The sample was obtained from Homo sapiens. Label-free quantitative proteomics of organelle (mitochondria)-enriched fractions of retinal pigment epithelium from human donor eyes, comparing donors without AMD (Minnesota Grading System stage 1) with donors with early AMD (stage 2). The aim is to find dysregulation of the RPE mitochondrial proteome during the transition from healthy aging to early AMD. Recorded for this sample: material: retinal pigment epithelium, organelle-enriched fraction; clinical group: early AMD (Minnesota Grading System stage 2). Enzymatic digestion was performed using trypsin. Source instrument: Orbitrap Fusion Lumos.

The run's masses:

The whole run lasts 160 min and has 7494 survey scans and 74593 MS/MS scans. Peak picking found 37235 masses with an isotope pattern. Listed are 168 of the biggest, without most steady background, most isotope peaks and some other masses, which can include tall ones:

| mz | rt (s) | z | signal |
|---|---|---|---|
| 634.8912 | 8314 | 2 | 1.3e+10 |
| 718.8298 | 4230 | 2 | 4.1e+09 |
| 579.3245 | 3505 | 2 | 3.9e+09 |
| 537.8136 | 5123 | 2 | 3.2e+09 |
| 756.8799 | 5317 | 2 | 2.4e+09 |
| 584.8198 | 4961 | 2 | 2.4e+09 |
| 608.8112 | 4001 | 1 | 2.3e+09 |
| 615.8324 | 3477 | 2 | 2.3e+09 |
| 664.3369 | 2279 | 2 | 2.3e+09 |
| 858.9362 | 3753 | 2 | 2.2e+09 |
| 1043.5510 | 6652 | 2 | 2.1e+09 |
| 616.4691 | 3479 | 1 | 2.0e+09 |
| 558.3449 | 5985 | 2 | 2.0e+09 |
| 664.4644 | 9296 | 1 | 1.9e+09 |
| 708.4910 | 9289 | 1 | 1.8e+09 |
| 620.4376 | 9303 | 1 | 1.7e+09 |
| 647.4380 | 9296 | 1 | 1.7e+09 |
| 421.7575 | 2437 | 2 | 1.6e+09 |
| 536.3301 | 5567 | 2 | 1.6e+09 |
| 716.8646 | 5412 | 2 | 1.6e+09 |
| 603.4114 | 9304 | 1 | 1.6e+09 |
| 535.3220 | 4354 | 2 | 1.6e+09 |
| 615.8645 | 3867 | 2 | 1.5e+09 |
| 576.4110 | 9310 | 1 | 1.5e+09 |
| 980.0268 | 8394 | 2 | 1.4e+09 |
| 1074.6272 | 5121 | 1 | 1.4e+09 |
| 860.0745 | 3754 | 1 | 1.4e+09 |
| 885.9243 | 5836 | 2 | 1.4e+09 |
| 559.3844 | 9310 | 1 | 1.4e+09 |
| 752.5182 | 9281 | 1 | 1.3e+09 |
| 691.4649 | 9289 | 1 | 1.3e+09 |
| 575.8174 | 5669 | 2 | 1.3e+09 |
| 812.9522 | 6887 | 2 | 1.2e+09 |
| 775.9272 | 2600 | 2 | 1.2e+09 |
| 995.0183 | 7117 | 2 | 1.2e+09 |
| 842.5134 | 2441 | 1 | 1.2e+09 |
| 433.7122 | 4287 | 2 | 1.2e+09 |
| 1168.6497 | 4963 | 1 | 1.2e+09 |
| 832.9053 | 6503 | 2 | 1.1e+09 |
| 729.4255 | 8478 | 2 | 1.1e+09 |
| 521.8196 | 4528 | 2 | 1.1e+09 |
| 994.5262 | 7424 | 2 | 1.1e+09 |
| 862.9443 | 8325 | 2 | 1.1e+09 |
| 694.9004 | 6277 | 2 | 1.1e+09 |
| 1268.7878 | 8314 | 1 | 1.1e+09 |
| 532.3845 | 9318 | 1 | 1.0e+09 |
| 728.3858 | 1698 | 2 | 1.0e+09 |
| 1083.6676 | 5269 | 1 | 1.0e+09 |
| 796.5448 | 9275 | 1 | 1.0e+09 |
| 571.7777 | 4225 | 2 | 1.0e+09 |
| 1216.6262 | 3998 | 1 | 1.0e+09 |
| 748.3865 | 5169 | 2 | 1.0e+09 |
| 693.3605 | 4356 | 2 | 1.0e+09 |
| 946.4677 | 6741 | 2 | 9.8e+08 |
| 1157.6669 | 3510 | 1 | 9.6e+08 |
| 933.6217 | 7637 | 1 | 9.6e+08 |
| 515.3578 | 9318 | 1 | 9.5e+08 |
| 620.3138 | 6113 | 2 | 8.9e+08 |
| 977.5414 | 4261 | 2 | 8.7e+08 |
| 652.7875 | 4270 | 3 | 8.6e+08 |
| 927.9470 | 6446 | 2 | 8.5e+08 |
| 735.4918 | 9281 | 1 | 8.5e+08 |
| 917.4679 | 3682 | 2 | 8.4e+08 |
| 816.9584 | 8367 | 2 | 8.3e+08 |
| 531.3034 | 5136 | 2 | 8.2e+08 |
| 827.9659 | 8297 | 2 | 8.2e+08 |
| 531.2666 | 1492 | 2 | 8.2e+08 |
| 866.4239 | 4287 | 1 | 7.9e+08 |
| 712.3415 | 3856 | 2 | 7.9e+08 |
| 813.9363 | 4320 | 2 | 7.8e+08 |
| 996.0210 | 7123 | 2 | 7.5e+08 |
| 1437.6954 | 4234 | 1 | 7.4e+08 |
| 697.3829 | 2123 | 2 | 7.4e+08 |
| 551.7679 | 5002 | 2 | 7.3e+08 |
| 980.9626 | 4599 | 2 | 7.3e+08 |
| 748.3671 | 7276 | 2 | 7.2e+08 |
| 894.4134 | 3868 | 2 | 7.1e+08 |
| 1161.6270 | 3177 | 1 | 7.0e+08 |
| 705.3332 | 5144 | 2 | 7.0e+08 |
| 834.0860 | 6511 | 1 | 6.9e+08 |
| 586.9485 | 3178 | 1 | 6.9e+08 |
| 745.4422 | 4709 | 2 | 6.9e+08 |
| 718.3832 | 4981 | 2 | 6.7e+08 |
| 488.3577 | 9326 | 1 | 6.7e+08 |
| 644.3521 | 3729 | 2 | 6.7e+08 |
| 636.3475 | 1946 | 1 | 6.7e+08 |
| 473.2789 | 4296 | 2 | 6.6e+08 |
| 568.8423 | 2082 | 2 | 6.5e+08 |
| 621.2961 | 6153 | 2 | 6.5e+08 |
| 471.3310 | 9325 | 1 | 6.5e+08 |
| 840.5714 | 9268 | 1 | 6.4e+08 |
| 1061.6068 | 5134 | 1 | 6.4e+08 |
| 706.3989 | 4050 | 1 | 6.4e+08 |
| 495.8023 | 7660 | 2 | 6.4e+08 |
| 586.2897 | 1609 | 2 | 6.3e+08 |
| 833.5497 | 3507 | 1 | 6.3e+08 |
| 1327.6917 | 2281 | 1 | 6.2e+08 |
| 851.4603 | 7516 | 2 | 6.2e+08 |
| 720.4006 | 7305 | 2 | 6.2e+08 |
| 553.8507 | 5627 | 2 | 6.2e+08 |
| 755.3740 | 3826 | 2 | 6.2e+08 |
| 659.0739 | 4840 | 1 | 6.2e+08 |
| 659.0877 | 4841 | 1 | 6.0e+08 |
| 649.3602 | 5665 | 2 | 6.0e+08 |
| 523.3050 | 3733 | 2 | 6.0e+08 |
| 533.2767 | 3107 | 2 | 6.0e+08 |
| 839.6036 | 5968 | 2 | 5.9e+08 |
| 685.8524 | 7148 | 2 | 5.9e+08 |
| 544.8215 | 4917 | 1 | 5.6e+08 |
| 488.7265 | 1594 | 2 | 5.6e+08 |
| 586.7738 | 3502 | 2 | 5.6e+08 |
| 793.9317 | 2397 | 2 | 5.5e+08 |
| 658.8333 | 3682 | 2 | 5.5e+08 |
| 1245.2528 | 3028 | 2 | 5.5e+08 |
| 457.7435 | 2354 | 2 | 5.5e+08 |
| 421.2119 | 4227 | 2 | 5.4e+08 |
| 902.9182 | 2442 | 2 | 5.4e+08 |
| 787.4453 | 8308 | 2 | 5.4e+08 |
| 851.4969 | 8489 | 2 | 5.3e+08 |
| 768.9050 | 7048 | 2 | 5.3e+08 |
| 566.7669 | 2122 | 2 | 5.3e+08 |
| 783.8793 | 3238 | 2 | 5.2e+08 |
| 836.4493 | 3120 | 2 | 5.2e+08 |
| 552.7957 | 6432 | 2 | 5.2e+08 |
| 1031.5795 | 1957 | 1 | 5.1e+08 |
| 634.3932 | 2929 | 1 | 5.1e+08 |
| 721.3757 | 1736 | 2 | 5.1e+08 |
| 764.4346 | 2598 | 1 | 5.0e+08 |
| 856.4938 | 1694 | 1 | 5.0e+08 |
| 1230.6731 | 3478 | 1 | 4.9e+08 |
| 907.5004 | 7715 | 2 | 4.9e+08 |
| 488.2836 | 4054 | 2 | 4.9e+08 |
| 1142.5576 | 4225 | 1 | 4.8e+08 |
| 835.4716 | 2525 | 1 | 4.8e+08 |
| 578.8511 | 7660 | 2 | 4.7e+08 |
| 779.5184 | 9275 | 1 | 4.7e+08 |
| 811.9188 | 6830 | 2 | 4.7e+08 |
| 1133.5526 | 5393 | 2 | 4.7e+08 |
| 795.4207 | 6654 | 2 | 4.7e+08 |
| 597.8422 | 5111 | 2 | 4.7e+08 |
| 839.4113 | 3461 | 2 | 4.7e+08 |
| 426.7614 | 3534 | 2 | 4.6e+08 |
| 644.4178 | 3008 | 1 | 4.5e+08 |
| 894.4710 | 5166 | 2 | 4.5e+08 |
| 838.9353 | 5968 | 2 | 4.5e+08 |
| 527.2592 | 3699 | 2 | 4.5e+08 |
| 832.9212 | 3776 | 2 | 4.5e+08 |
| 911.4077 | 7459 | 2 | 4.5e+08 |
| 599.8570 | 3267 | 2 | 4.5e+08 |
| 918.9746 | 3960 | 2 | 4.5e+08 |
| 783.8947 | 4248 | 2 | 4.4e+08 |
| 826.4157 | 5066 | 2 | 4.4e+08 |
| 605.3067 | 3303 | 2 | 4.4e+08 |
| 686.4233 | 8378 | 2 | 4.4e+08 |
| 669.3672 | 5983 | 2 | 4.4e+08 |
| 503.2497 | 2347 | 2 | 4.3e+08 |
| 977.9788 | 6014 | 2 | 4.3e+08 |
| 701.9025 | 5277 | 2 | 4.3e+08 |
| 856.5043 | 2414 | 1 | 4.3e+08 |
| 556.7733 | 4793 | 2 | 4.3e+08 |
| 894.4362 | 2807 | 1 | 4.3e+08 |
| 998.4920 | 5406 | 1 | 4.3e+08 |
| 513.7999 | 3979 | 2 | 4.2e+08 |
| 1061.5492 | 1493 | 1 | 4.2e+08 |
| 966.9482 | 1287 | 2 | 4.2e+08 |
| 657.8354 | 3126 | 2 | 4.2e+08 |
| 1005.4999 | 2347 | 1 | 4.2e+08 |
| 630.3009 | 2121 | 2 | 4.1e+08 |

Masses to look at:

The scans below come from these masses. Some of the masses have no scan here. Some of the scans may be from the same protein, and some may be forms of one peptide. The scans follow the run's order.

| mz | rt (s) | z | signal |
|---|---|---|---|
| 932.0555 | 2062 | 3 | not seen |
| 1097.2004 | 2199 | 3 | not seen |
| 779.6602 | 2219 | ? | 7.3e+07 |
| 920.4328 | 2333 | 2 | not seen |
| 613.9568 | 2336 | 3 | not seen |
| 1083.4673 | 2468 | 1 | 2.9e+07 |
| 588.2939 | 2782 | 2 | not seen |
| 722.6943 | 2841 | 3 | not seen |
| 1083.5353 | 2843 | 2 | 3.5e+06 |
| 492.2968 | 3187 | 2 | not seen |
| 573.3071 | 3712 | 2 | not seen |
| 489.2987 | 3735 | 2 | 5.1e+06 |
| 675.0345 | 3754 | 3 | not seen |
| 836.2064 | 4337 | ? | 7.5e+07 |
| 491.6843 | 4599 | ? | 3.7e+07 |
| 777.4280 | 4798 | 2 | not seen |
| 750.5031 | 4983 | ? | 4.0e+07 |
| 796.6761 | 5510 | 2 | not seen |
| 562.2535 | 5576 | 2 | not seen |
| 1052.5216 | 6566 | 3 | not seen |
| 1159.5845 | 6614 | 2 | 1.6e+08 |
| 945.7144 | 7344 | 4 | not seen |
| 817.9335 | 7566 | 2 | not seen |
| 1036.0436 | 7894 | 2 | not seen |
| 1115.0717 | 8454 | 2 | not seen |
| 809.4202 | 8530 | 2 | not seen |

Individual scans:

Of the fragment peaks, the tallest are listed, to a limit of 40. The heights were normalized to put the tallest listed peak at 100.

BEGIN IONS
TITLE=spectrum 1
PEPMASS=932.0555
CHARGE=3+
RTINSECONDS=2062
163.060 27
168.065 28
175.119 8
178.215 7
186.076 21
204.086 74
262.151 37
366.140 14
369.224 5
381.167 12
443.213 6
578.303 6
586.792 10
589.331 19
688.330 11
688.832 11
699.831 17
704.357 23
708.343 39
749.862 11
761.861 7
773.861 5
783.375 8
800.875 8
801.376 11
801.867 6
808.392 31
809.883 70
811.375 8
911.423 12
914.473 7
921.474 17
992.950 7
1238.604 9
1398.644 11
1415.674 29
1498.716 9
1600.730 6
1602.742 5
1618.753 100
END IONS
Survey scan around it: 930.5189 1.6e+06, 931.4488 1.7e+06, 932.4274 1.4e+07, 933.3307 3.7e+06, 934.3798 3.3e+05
Explained peaks: none
Top candidate: no confident match

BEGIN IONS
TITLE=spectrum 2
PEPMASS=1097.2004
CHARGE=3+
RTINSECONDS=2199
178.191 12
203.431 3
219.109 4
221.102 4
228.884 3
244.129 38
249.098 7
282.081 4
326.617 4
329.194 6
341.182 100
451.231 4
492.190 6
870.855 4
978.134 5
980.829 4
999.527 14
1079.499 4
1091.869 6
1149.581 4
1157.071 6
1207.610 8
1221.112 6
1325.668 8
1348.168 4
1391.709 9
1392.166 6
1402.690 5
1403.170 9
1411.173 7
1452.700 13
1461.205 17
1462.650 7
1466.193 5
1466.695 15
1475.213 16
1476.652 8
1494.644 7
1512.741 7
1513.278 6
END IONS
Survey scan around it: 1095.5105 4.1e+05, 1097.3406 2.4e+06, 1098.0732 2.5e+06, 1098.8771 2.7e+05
Explained peaks: 244.129: y2, 341.182: y3, 1325.668: y25^2, 1512.741: y28^2, 1157.071: b21^2, 1411.173: b26^2, 1475.213: b27^2, 451.231: y4-H2O, 249.098: b2-NH3, 1466.193: b27-H2O^2, 1466.695: b27-NH3^2
Top candidate: QHQDMPAPRPPGPRPAPPQQEGPPEQQPPQ
Probability: 60%
Lower-ranked matches: -

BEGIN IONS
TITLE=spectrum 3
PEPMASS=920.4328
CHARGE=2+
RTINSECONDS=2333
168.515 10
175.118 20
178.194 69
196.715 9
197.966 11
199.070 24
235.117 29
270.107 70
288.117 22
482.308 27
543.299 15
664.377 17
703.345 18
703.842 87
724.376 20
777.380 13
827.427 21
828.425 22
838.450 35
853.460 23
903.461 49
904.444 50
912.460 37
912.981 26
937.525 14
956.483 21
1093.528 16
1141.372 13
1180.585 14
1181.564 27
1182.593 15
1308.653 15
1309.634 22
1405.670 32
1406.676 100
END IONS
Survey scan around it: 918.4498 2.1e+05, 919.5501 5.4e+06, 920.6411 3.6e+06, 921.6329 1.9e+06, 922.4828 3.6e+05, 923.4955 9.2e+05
Explained peaks: 175.118: y1, 482.308: y4, 827.427: y8, 956.483: y9, 1093.528: y10, 1180.585: y11, 1308.653: y13, 1405.670: y14, 703.345: y14^2, 288.117: b3, 199.070: b2-H2O, 270.107: b3-H2O, 828.425: y8+i
Top candidate: DTAFPGASHESSGNPPLR
Probability: 99%
Lower-ranked matches: -

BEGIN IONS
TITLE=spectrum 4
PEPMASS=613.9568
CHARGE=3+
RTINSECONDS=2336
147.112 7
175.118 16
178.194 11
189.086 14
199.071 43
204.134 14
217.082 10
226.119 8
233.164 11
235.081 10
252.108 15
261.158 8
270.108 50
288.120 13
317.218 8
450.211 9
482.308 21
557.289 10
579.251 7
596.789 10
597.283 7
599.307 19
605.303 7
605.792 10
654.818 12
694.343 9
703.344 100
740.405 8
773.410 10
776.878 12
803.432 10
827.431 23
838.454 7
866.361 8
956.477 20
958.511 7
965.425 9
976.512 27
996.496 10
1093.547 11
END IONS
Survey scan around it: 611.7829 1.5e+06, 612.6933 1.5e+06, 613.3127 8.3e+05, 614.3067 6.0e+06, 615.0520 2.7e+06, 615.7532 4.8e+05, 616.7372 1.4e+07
The same neutral mass as scan 3, at another charge and at about the same time. The peaks in common include scan 3's b3, y1, y4, y8, y9, y10 and y14^2.
Explained peaks: 175.118: y1, 482.308: y4, 740.405: y7, 827.431: y8, 956.477: y9, 1093.547: y10, 654.818: y13^2, 703.344: y14^2, 776.878: y15^2, 217.082: b2, 288.120: b3, 694.343: y14-H2O^2, 199.071: b2-H2O, 270.108: b3-H2O, 189.086: a2, 226.119: internal PGA, 450.211: internal PGASH, 579.251: internal PGASHE
Top candidate: DTAFPGASHESSGNPPLR
Probability: 99%
Lower-ranked matches: -

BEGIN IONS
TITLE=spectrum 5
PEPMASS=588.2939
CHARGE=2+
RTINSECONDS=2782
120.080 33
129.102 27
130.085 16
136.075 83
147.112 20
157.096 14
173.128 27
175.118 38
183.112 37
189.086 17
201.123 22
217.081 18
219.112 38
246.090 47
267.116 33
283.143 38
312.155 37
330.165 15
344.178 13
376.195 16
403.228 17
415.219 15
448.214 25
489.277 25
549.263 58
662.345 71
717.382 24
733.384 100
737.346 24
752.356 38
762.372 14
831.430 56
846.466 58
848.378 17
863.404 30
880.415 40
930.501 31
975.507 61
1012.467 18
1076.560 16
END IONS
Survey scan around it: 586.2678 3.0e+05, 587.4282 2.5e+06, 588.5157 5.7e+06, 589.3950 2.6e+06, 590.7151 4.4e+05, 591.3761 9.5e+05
Explained peaks: 175.118: y1, 376.195: y3, 489.277: y4, 717.382: y6, 831.430: y7, 930.501: y8, 246.090: b2
Top candidate: MNVNEVISNR
Probability: 99%
Lower-ranked matches: -

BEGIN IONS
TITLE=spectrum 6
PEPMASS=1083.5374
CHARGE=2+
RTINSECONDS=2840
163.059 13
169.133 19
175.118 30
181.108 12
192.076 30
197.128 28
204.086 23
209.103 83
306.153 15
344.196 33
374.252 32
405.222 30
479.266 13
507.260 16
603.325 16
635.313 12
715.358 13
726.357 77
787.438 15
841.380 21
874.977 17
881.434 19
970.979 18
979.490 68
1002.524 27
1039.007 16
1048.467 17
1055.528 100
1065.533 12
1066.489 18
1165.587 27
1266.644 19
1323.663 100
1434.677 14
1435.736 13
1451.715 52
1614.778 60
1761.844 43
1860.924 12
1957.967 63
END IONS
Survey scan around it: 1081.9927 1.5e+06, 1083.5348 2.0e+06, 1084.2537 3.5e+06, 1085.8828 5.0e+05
Explained peaks: 175.118: y1, 374.252: y3, 603.325: y5, 787.438: y7, 1002.524: y9, 1165.587: y10, 1266.644: y11, 1323.663: y12, 1451.715: y13, 726.357: y13^2, 1614.778: y14, 1761.844: y15, 881.434: y15^2, 1860.924: y16, 1957.967: y17, 979.490: y17^2, 209.103: b2, 306.153: b3, 405.222: b4, 715.358: b6, 1434.677: y13-NH3, 970.979: y17-NH3^2, 1039.007: y18-H2O^2, 181.108: a2, 169.133: internal PV-CO, 197.128: internal PV, 344.196: internal PVF, 507.260: internal PVFY, 635.313: internal PVFYQ
Top candidate: AHPVFYQGTYSQALNDAKR
Probability: 99%
Lower-ranked matches: -

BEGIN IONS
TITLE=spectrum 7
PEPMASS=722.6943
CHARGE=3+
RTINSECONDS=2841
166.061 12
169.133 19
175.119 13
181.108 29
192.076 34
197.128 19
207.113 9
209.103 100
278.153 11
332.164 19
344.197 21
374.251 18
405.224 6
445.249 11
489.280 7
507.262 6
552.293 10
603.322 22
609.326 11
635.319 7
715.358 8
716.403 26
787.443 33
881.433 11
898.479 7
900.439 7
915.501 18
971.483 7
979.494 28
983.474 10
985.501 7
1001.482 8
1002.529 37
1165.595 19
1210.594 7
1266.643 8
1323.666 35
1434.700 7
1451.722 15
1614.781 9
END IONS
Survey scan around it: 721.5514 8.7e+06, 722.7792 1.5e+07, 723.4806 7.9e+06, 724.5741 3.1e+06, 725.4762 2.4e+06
Same neutral mass as scan 6, at another charge and at about the same time. The peaks in common include scan 6's y9, y10, y11, y12, y13, y14, y15^2 and y17^2.
Explained peaks: 175.119: y1, 374.251: y3, 489.280: y4, 603.322: y5, 716.403: y6, 787.443: y7, 915.501: y8, 1002.529: y9, 1165.595: y10, 1266.643: y11, 1323.666: y12, 1451.722: y13, 1614.781: y14, 881.433: y15^2, 979.494: y17^2, 209.103: b2, 405.224: b4, 552.293: b5, 715.358: b6, 900.439: b8, 1001.482: b9, 898.479: y8-NH3, 985.501: y9-NH3, 1434.700: y13-NH3, 983.474: b9-H2O, 181.108: a2, 169.133: internal PV-CO, 197.128: internal PV, 344.197: internal PVF, 507.262: internal PVFY, 635.319: internal PVFYQ
Top candidate: AHPVFYQGTYSQALNDAKR
Probability: 99%
Lower-ranked matches: -

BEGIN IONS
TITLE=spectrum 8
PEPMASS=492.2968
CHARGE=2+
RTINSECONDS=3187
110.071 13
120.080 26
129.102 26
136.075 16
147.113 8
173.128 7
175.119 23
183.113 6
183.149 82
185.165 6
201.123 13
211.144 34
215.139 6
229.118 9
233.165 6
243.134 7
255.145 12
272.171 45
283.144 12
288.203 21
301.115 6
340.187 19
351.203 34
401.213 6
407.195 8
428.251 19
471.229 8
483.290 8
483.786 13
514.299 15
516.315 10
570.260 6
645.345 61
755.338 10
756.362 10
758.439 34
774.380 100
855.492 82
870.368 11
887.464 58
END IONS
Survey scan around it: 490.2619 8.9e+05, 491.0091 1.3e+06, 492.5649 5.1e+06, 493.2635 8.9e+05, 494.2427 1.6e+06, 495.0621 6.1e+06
Explained peaks: 175.119: y1, 288.203: y2, 516.315: y4, 243.134: b2, 340.187: b3, 215.139: a2, 483.290: precursor-H2O^2, 483.786: precursor-NH3^2
Top candidate: (ac)-LSPKDILR
Probability: 90%
Lower-ranked matches: -

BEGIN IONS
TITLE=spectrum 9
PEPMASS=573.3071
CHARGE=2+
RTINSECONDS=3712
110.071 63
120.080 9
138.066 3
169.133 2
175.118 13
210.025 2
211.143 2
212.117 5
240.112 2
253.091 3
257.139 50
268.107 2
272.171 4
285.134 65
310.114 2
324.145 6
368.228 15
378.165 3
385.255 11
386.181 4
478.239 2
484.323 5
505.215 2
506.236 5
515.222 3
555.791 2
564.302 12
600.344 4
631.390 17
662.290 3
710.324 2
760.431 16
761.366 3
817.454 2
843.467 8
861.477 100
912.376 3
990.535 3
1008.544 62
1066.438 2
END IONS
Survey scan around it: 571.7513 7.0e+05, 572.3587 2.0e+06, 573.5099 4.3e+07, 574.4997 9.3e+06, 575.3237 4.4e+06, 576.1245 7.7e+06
Explained peaks: 175.118: y1, 385.255: y3, 484.323: y4, 631.390: y5, 760.431: y6, 861.477: y7, 1008.544: y8, 285.134: b2, 386.181: b3, 515.222: b4, 662.290: b5, 368.228: y3-NH3, 843.467: y7-H2O, 990.535: y8-H2O, 257.139: a2, 564.302: precursor-H2O^2, 211.143: internal PL, 378.165: internal FTE, 110.071: imm. H, 120.080: imm. F
Top candidate: HFTEFVPLR
Probability: 99%
Lower-ranked matches: -

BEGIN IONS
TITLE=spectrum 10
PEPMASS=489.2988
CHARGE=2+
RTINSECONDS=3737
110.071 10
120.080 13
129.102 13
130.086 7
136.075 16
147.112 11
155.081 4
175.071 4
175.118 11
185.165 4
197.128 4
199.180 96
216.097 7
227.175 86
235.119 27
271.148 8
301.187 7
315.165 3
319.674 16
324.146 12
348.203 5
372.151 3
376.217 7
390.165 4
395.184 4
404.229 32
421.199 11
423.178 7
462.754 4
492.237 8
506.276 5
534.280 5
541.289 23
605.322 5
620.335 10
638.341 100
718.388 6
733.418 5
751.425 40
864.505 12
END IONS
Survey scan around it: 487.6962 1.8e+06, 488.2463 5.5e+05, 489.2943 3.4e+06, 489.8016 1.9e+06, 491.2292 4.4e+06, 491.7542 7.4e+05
Explained peaks: 147.112: y1, 404.229: y3, 541.289: y4, 271.148: y4^2, 638.341: y5, 319.674: y5^2, 751.425: y6, 376.217: y6^2, 864.505: y7, 227.175: b2, 129.102: y1-H2O, 130.086: y1-NH3, 199.180: a2, 235.119: internal PH, 324.146: internal HW, 348.203: internal LPH, 395.184: internal HWA, 421.199: internal PHW, 492.237: internal PHWA, 534.280: internal LPHW, 110.071: imm. H
Top candidate: LLLPHWAK
Probability: 99%
Lower-ranked matches: -

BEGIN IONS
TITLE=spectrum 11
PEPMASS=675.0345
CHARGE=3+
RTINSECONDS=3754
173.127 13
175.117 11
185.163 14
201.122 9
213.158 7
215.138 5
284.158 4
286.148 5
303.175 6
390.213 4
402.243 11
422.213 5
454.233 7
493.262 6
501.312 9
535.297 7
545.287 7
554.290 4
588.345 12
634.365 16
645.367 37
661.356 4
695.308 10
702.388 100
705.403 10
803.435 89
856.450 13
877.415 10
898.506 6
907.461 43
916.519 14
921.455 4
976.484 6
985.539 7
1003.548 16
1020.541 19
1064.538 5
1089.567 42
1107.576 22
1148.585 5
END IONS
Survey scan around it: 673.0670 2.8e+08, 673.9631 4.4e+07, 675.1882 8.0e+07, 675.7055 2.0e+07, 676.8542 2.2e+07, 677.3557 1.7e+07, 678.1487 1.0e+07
Explained peaks: 175.117: y1, 303.175: y2, 402.243: y3, 501.312: y4, 588.345: y5, 645.367: y6, 702.388: y7, 803.435: y8, 916.519: y9, 1003.548: y10, 213.158: b2, 535.297: b5, 634.365: b6, 705.403: b7, 907.461: b9, 454.233: b9^2, 1020.541: b10, 1107.576: b11, 554.290: b11^2, 661.356: b13^2, 286.148: y2-NH3, 898.506: y9-H2O, 985.539: y10-H2O, 1089.567: b11-H2O, 545.287: b11-H2O^2, 185.163: a2, 173.127: internal IS-CO, 201.122: internal IS, 215.138: internal LT, 422.213: internal VANH
Top candidate: LVANHVASDISLTGGSVVQR
Probability: 99%
Lower-ranked matches: -

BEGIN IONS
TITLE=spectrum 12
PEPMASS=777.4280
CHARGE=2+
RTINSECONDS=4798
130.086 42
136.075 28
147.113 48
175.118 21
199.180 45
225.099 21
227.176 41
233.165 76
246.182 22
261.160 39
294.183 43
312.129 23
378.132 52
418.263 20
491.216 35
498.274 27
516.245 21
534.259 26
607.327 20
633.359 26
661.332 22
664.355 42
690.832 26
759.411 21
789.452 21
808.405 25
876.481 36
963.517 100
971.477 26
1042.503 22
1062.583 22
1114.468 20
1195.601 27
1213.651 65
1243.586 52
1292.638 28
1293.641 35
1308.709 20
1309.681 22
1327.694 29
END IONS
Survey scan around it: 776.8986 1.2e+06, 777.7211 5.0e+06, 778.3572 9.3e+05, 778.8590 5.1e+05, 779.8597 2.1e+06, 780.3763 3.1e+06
Explained peaks: 147.113: y1, 246.182: y2, 1213.651: y10, 607.327: y10^2, 1327.694: y11, 664.355: y11^2, 227.176: b2, 1195.601: b10, 130.086: y1-NH3, 1309.681: y11-H2O, 199.180: a2
Top candidate: LLNPDDLREEIVK
Probability: 90%
Lower-ranked matches: -
Probable co-eluting peptide: IFDDVSSGVSQLASK, 2+, precursor 776.89. Ions: 261.160: b2, 491.216: b4, 633.359: y6, 789.452: y8, 876.481: y9, 963.517: y10, 1062.583: y11, 1292.638: y13

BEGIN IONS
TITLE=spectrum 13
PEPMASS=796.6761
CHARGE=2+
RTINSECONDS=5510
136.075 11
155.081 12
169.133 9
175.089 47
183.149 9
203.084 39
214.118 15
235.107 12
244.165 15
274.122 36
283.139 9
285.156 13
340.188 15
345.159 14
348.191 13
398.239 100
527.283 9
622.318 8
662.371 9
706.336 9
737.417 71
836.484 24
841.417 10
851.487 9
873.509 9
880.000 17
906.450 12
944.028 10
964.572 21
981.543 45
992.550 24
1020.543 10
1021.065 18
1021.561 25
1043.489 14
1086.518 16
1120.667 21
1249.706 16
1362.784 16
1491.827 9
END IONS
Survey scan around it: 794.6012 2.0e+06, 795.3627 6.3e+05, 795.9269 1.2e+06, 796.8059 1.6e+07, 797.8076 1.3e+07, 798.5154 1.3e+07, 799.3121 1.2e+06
Explained peaks: none
Top candidate: unknown

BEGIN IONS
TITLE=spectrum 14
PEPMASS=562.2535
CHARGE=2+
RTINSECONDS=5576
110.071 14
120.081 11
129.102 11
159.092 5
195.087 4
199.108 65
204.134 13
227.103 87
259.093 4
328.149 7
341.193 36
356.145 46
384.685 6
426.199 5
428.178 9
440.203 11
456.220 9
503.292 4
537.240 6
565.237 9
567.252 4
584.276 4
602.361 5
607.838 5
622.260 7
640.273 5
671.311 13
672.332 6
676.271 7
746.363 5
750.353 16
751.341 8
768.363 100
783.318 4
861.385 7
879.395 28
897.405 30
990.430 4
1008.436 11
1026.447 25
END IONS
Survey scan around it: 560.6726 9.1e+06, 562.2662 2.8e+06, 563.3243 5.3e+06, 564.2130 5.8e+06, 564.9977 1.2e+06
Explained peaks: 204.134: y2, 341.193: y3, 456.220: y4, 584.276: y5, 671.311: y6, 768.363: y7, 384.685: y7^2, 897.405: y8, 1026.447: y9, 227.103: b2, 356.145: b3, 783.318: b7, 129.102: y1-H2O, 567.252: y5-NH3, 750.353: y7-H2O, 751.341: y7-NH3, 879.395: y8-H2O, 440.203: y8-H2O^2, 1008.436: y9-H2O, 199.108: a2, 328.149: a3, 195.087: internal HG, 259.093: internal EE, 428.178: internal PSQD, 565.237: internal PSQDH, 622.260: internal PSQDHG, 110.071: imm. H
Top candidate: PEEPSQDHGK
Probability: 99%
Lower-ranked matches: -

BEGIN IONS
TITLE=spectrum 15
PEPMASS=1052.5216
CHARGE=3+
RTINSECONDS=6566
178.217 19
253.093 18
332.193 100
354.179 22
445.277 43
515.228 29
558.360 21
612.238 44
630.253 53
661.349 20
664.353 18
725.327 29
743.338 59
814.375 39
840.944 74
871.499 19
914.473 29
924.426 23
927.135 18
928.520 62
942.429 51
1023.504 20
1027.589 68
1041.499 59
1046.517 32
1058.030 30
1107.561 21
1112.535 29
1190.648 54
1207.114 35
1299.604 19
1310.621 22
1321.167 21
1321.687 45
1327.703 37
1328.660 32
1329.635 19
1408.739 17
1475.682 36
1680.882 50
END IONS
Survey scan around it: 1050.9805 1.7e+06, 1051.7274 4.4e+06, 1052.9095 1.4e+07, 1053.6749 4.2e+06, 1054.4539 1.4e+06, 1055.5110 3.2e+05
Explained peaks: 332.193: y3, 445.277: y4, 558.360: y5, 871.499: y9, 928.520: y10, 1027.589: y11, 1190.648: y12, 1327.703: y13, 664.353: y13^2, 1680.882: y17, 840.944: y17^2, 914.473: y18^2, 1058.030: y21^2, 1107.561: y22^2, 1207.114: y24^2, 1321.167: y26^2, 515.228: b4, 630.253: b5, 743.338: b6, 814.375: b7, 942.429: b8, 1041.499: b9, 1112.535: b10, 1475.682: b13, 1299.604: b25^2, 612.238: b5-H2O, 725.327: b6-H2O, 924.426: b8-H2O, 1046.517: precursor-H2O^3, 253.093: internal HD, 354.179: internal PGAQ
Top candidate: ETFHDIAQVASEFPGAQHYVGGNAALIGQK
Probability: 99%
Lower-ranked matches: -

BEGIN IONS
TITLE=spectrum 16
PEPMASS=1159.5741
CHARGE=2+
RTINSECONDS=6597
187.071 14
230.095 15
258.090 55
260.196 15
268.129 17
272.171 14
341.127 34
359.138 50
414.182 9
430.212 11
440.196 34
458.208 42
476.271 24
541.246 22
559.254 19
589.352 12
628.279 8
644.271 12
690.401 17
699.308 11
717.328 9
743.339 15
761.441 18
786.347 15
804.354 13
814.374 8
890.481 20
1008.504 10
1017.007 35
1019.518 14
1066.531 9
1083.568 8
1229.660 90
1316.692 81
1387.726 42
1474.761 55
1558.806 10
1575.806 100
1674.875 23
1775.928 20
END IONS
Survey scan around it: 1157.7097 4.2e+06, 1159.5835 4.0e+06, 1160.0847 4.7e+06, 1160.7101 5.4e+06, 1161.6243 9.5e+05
Explained peaks: 260.196: y2, 476.271: y4, 589.352: y5, 690.401: y6, 761.441: y7, 890.481: y8, 1019.518: y9, 1229.660: y11, 1316.692: y12, 1387.726: y13, 1474.761: y14, 1575.806: y15, 1674.875: y16, 1775.928: y17, 1017.007: y19^2, 1066.531: y20^2, 187.071: b2, 644.271: b6, 743.339: b7, 268.129: b3-H2O, 230.095: internal PC(cam)-CO, 258.090: internal PC(cam), 341.127: internal PC(cam)T-H2O, 359.138: internal PC(cam)T, 458.208: internal VPC(cam)T, 559.254: internal PC(cam)TVT
Top candidate: GEVPC(cam)TVTSASPLEEATLSELK
Probability: 99%
Lower-ranked matches: -

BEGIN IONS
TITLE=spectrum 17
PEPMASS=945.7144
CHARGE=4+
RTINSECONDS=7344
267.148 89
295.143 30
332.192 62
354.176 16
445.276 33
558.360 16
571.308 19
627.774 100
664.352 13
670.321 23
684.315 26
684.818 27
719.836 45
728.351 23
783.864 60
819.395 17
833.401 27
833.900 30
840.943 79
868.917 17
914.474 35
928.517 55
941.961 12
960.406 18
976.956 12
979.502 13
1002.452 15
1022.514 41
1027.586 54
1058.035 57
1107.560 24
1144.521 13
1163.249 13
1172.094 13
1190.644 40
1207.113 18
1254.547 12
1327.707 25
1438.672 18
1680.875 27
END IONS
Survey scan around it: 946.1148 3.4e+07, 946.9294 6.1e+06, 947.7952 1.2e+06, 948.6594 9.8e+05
Relative to scan 15, this peptide measures about 624.29 Da heavier. The peaks in common include that scan's y13, y13^2, y17, y17^2, y18^2, y21^2, y22^2 and y24^2. Shifted by that mass: that scan's b5 to 1254.547 (b10 here), b7 to 1438.672 (b12 here).
Explained peaks: 332.192: y3, 445.276: y4, 558.360: y5, 928.517: y10, 1027.586: y11, 1190.644: y12, 1327.707: y13, 664.352: y13^2, 1680.875: y17, 840.943: y17^2, 914.474: y18^2, 1022.514: y20^2, 1058.035: y21^2, 1107.560: y22^2, 1207.113: y24^2, 295.143: b2, 1002.452: b8, 1254.547: b10, 627.774: b10^2, 684.315: b11^2, 1438.672: b12, 719.836: b12^2, 783.864: b13^2, 833.401: b14^2, 868.917: b15^2, 976.956: b17^2, 267.148: a2, 354.176: a3, 684.818: b11^2+i, 833.900: b14^2+i
Top candidate: FFSDKETFHDIAQVASEFPGAQHYVGGNAALIGQK
Probability: 99%
Lower-ranked matches: -

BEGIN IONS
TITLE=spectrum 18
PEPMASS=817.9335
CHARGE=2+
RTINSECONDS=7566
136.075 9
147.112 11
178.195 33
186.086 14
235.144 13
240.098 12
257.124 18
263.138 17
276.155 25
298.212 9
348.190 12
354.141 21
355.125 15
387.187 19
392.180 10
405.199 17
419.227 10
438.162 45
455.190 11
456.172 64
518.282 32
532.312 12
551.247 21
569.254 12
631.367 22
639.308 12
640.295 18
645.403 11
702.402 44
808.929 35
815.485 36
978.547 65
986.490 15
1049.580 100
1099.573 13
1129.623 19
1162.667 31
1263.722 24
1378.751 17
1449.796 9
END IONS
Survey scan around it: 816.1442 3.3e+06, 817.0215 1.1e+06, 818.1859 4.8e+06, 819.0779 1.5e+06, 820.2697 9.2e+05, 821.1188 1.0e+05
Explained peaks: 147.112: y1, 276.155: y2, 405.199: y3, 518.282: y4, 631.367: y5, 702.402: y6, 815.485: y7, 978.547: y8, 1049.580: y9, 1162.667: y10, 1263.722: y11, 1378.751: y12, 1449.796: y13, 186.086: b2, 257.124: b3, 387.187: y3-H2O, 240.098: b3-NH3, 354.141: b4-H2O, 355.125: b4-NH3, 455.190: b5-H2O, 456.172: b5-NH3, 569.254: b6-NH3, 639.308: b7-H2O, 640.295: b7-NH3, 986.490: b10-H2O, 1099.573: b11-H2O, 808.929: precursor-H2O^2, 298.212: internal IAL, 348.190: internal LAY, 419.227: internal AYIA, 136.075: imm. Y
Top candidate: QGADTLAYIALLEEK
Probability: 99%
Lower-ranked matches: -

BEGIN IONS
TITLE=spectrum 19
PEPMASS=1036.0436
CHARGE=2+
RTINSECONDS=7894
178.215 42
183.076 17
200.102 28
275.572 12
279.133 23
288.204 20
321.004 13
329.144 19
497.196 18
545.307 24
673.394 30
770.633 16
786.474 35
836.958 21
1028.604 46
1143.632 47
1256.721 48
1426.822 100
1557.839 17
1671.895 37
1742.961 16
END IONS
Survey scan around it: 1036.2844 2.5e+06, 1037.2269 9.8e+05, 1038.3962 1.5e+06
Explained peaks: 288.204: y2, 545.307: y4, 673.394: y5, 786.474: y6, 1028.604: y8, 1143.632: y9, 1256.721: y10, 1426.822: y12, 1557.839: y13, 1671.895: y14, 1742.961: y15, 200.102: b2, 329.144: b3, 183.076: b2-NH3, 497.196: b5-NH3
Top candidate: AQEANMGLLDEILKQEIR
Probability: 99%
Lower-ranked matches: -

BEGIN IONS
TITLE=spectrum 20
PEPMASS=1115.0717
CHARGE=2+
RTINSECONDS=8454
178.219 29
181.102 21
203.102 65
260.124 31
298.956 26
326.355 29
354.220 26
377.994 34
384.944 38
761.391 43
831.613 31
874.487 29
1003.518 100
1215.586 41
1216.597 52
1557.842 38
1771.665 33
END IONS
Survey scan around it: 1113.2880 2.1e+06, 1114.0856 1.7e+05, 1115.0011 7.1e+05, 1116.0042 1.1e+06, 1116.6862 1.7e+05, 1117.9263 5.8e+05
Explained peaks: 203.102: y2, 260.124: y3, 761.391: b6, 1003.518: b8, 1215.586: b10, 1216.597: b10+i
Top candidate: RFQTIDIEPDIEALLSQGPS
Probability: 90%
Lower-ranked matches: -

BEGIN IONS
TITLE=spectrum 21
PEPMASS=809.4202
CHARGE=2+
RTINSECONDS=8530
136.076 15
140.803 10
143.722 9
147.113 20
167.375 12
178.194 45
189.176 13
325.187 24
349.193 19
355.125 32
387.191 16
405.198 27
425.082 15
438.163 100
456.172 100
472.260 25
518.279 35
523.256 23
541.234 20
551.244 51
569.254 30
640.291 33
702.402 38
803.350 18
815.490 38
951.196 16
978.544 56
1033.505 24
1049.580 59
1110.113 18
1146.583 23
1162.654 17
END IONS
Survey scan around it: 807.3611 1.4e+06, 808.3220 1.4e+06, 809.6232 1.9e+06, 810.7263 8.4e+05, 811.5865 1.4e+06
Relative to scan 18, this peptide measures about 17.03 Da lighter. Recurring here: that scan's y1, y3, y4, y6, y7, y8, y9 and y10.
Explained peaks: 147.113: y1, 405.198: y3, 518.279: y4, 702.402: y6, 815.490: y7, 978.544: y8, 1049.580: y9, 1162.654: y10, 355.125: b4, 456.172: b5, 569.254: b6, 640.291: b7, 803.350: b8, 387.191: y3-H2O, 438.163: b5-H2O, 551.244: b6-H2O, 136.076: imm. Y
Top candidate: (pyro)-QGADTLAYIALLEEK
Probability: 99%
Lower-ranked matches: -

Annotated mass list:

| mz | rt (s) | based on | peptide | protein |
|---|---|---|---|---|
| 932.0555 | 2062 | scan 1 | no label | - |
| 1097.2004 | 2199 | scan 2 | QHQDMPAPRPPGPRPAPPQQEGPPEQQPPQ (uncertain) | SEL1L, if the peptide is right |
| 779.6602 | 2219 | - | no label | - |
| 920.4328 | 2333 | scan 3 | DTAFPGASHESSGNPPLR | RHOBTB3 |
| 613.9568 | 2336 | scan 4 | DTAFPGASHESSGNPPLR | RHOBTB3 |
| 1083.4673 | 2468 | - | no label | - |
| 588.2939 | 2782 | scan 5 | MNVNEVISNR | FH |
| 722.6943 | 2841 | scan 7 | AHPVFYQGTYSQALNDAKR | FAF2 |
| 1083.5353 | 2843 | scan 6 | AHPVFYQGTYSQALNDAKR | FAF2 |
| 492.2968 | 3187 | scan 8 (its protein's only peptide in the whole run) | (ac)-LSPKDILR | SULT1B1 (rests on one peptide) |
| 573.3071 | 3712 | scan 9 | HFTEFVPLR | ATP6V1A |
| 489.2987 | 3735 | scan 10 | LLLPHWAK | GBA1 |
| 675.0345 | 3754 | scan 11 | LVANHVASDISLTGGSVVQR | SEL1L |
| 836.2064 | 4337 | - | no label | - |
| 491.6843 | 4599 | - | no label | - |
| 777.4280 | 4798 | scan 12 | LLNPDDLREEIVK | ANKLE2 |
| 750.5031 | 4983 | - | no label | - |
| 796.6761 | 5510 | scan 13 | no label | - |
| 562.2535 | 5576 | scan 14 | PEEPSQDHGK | FADS2 |
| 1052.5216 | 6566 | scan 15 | ETFHDIAQVASEFPGAQHYVGGNAALIGQK | ADPGK |
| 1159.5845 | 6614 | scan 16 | GEVPC(cam)TVTSASPLEEATLSELK | ATP5PO |
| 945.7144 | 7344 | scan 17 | FFSDKETFHDIAQVASEFPGAQHYVGGNAALIGQK | ADPGK |
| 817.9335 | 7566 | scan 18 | QGADTLAYIALLEEK | MTX3 |
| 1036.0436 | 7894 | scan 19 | AQEANMGLLDEILKQEIR | AASS |
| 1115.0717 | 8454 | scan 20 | RFQTIDIEPDIEALLSQGPS | GPX1 |
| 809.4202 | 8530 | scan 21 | (pyro)-QGADTLAYIALLEEK | MTX3 |

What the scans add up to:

- Scans 15 and 17: 2 peptides of ADP-dependent glucokinase (ADPGK, Q9BRR6). These scans cover residues 132-166 of its 497 residues.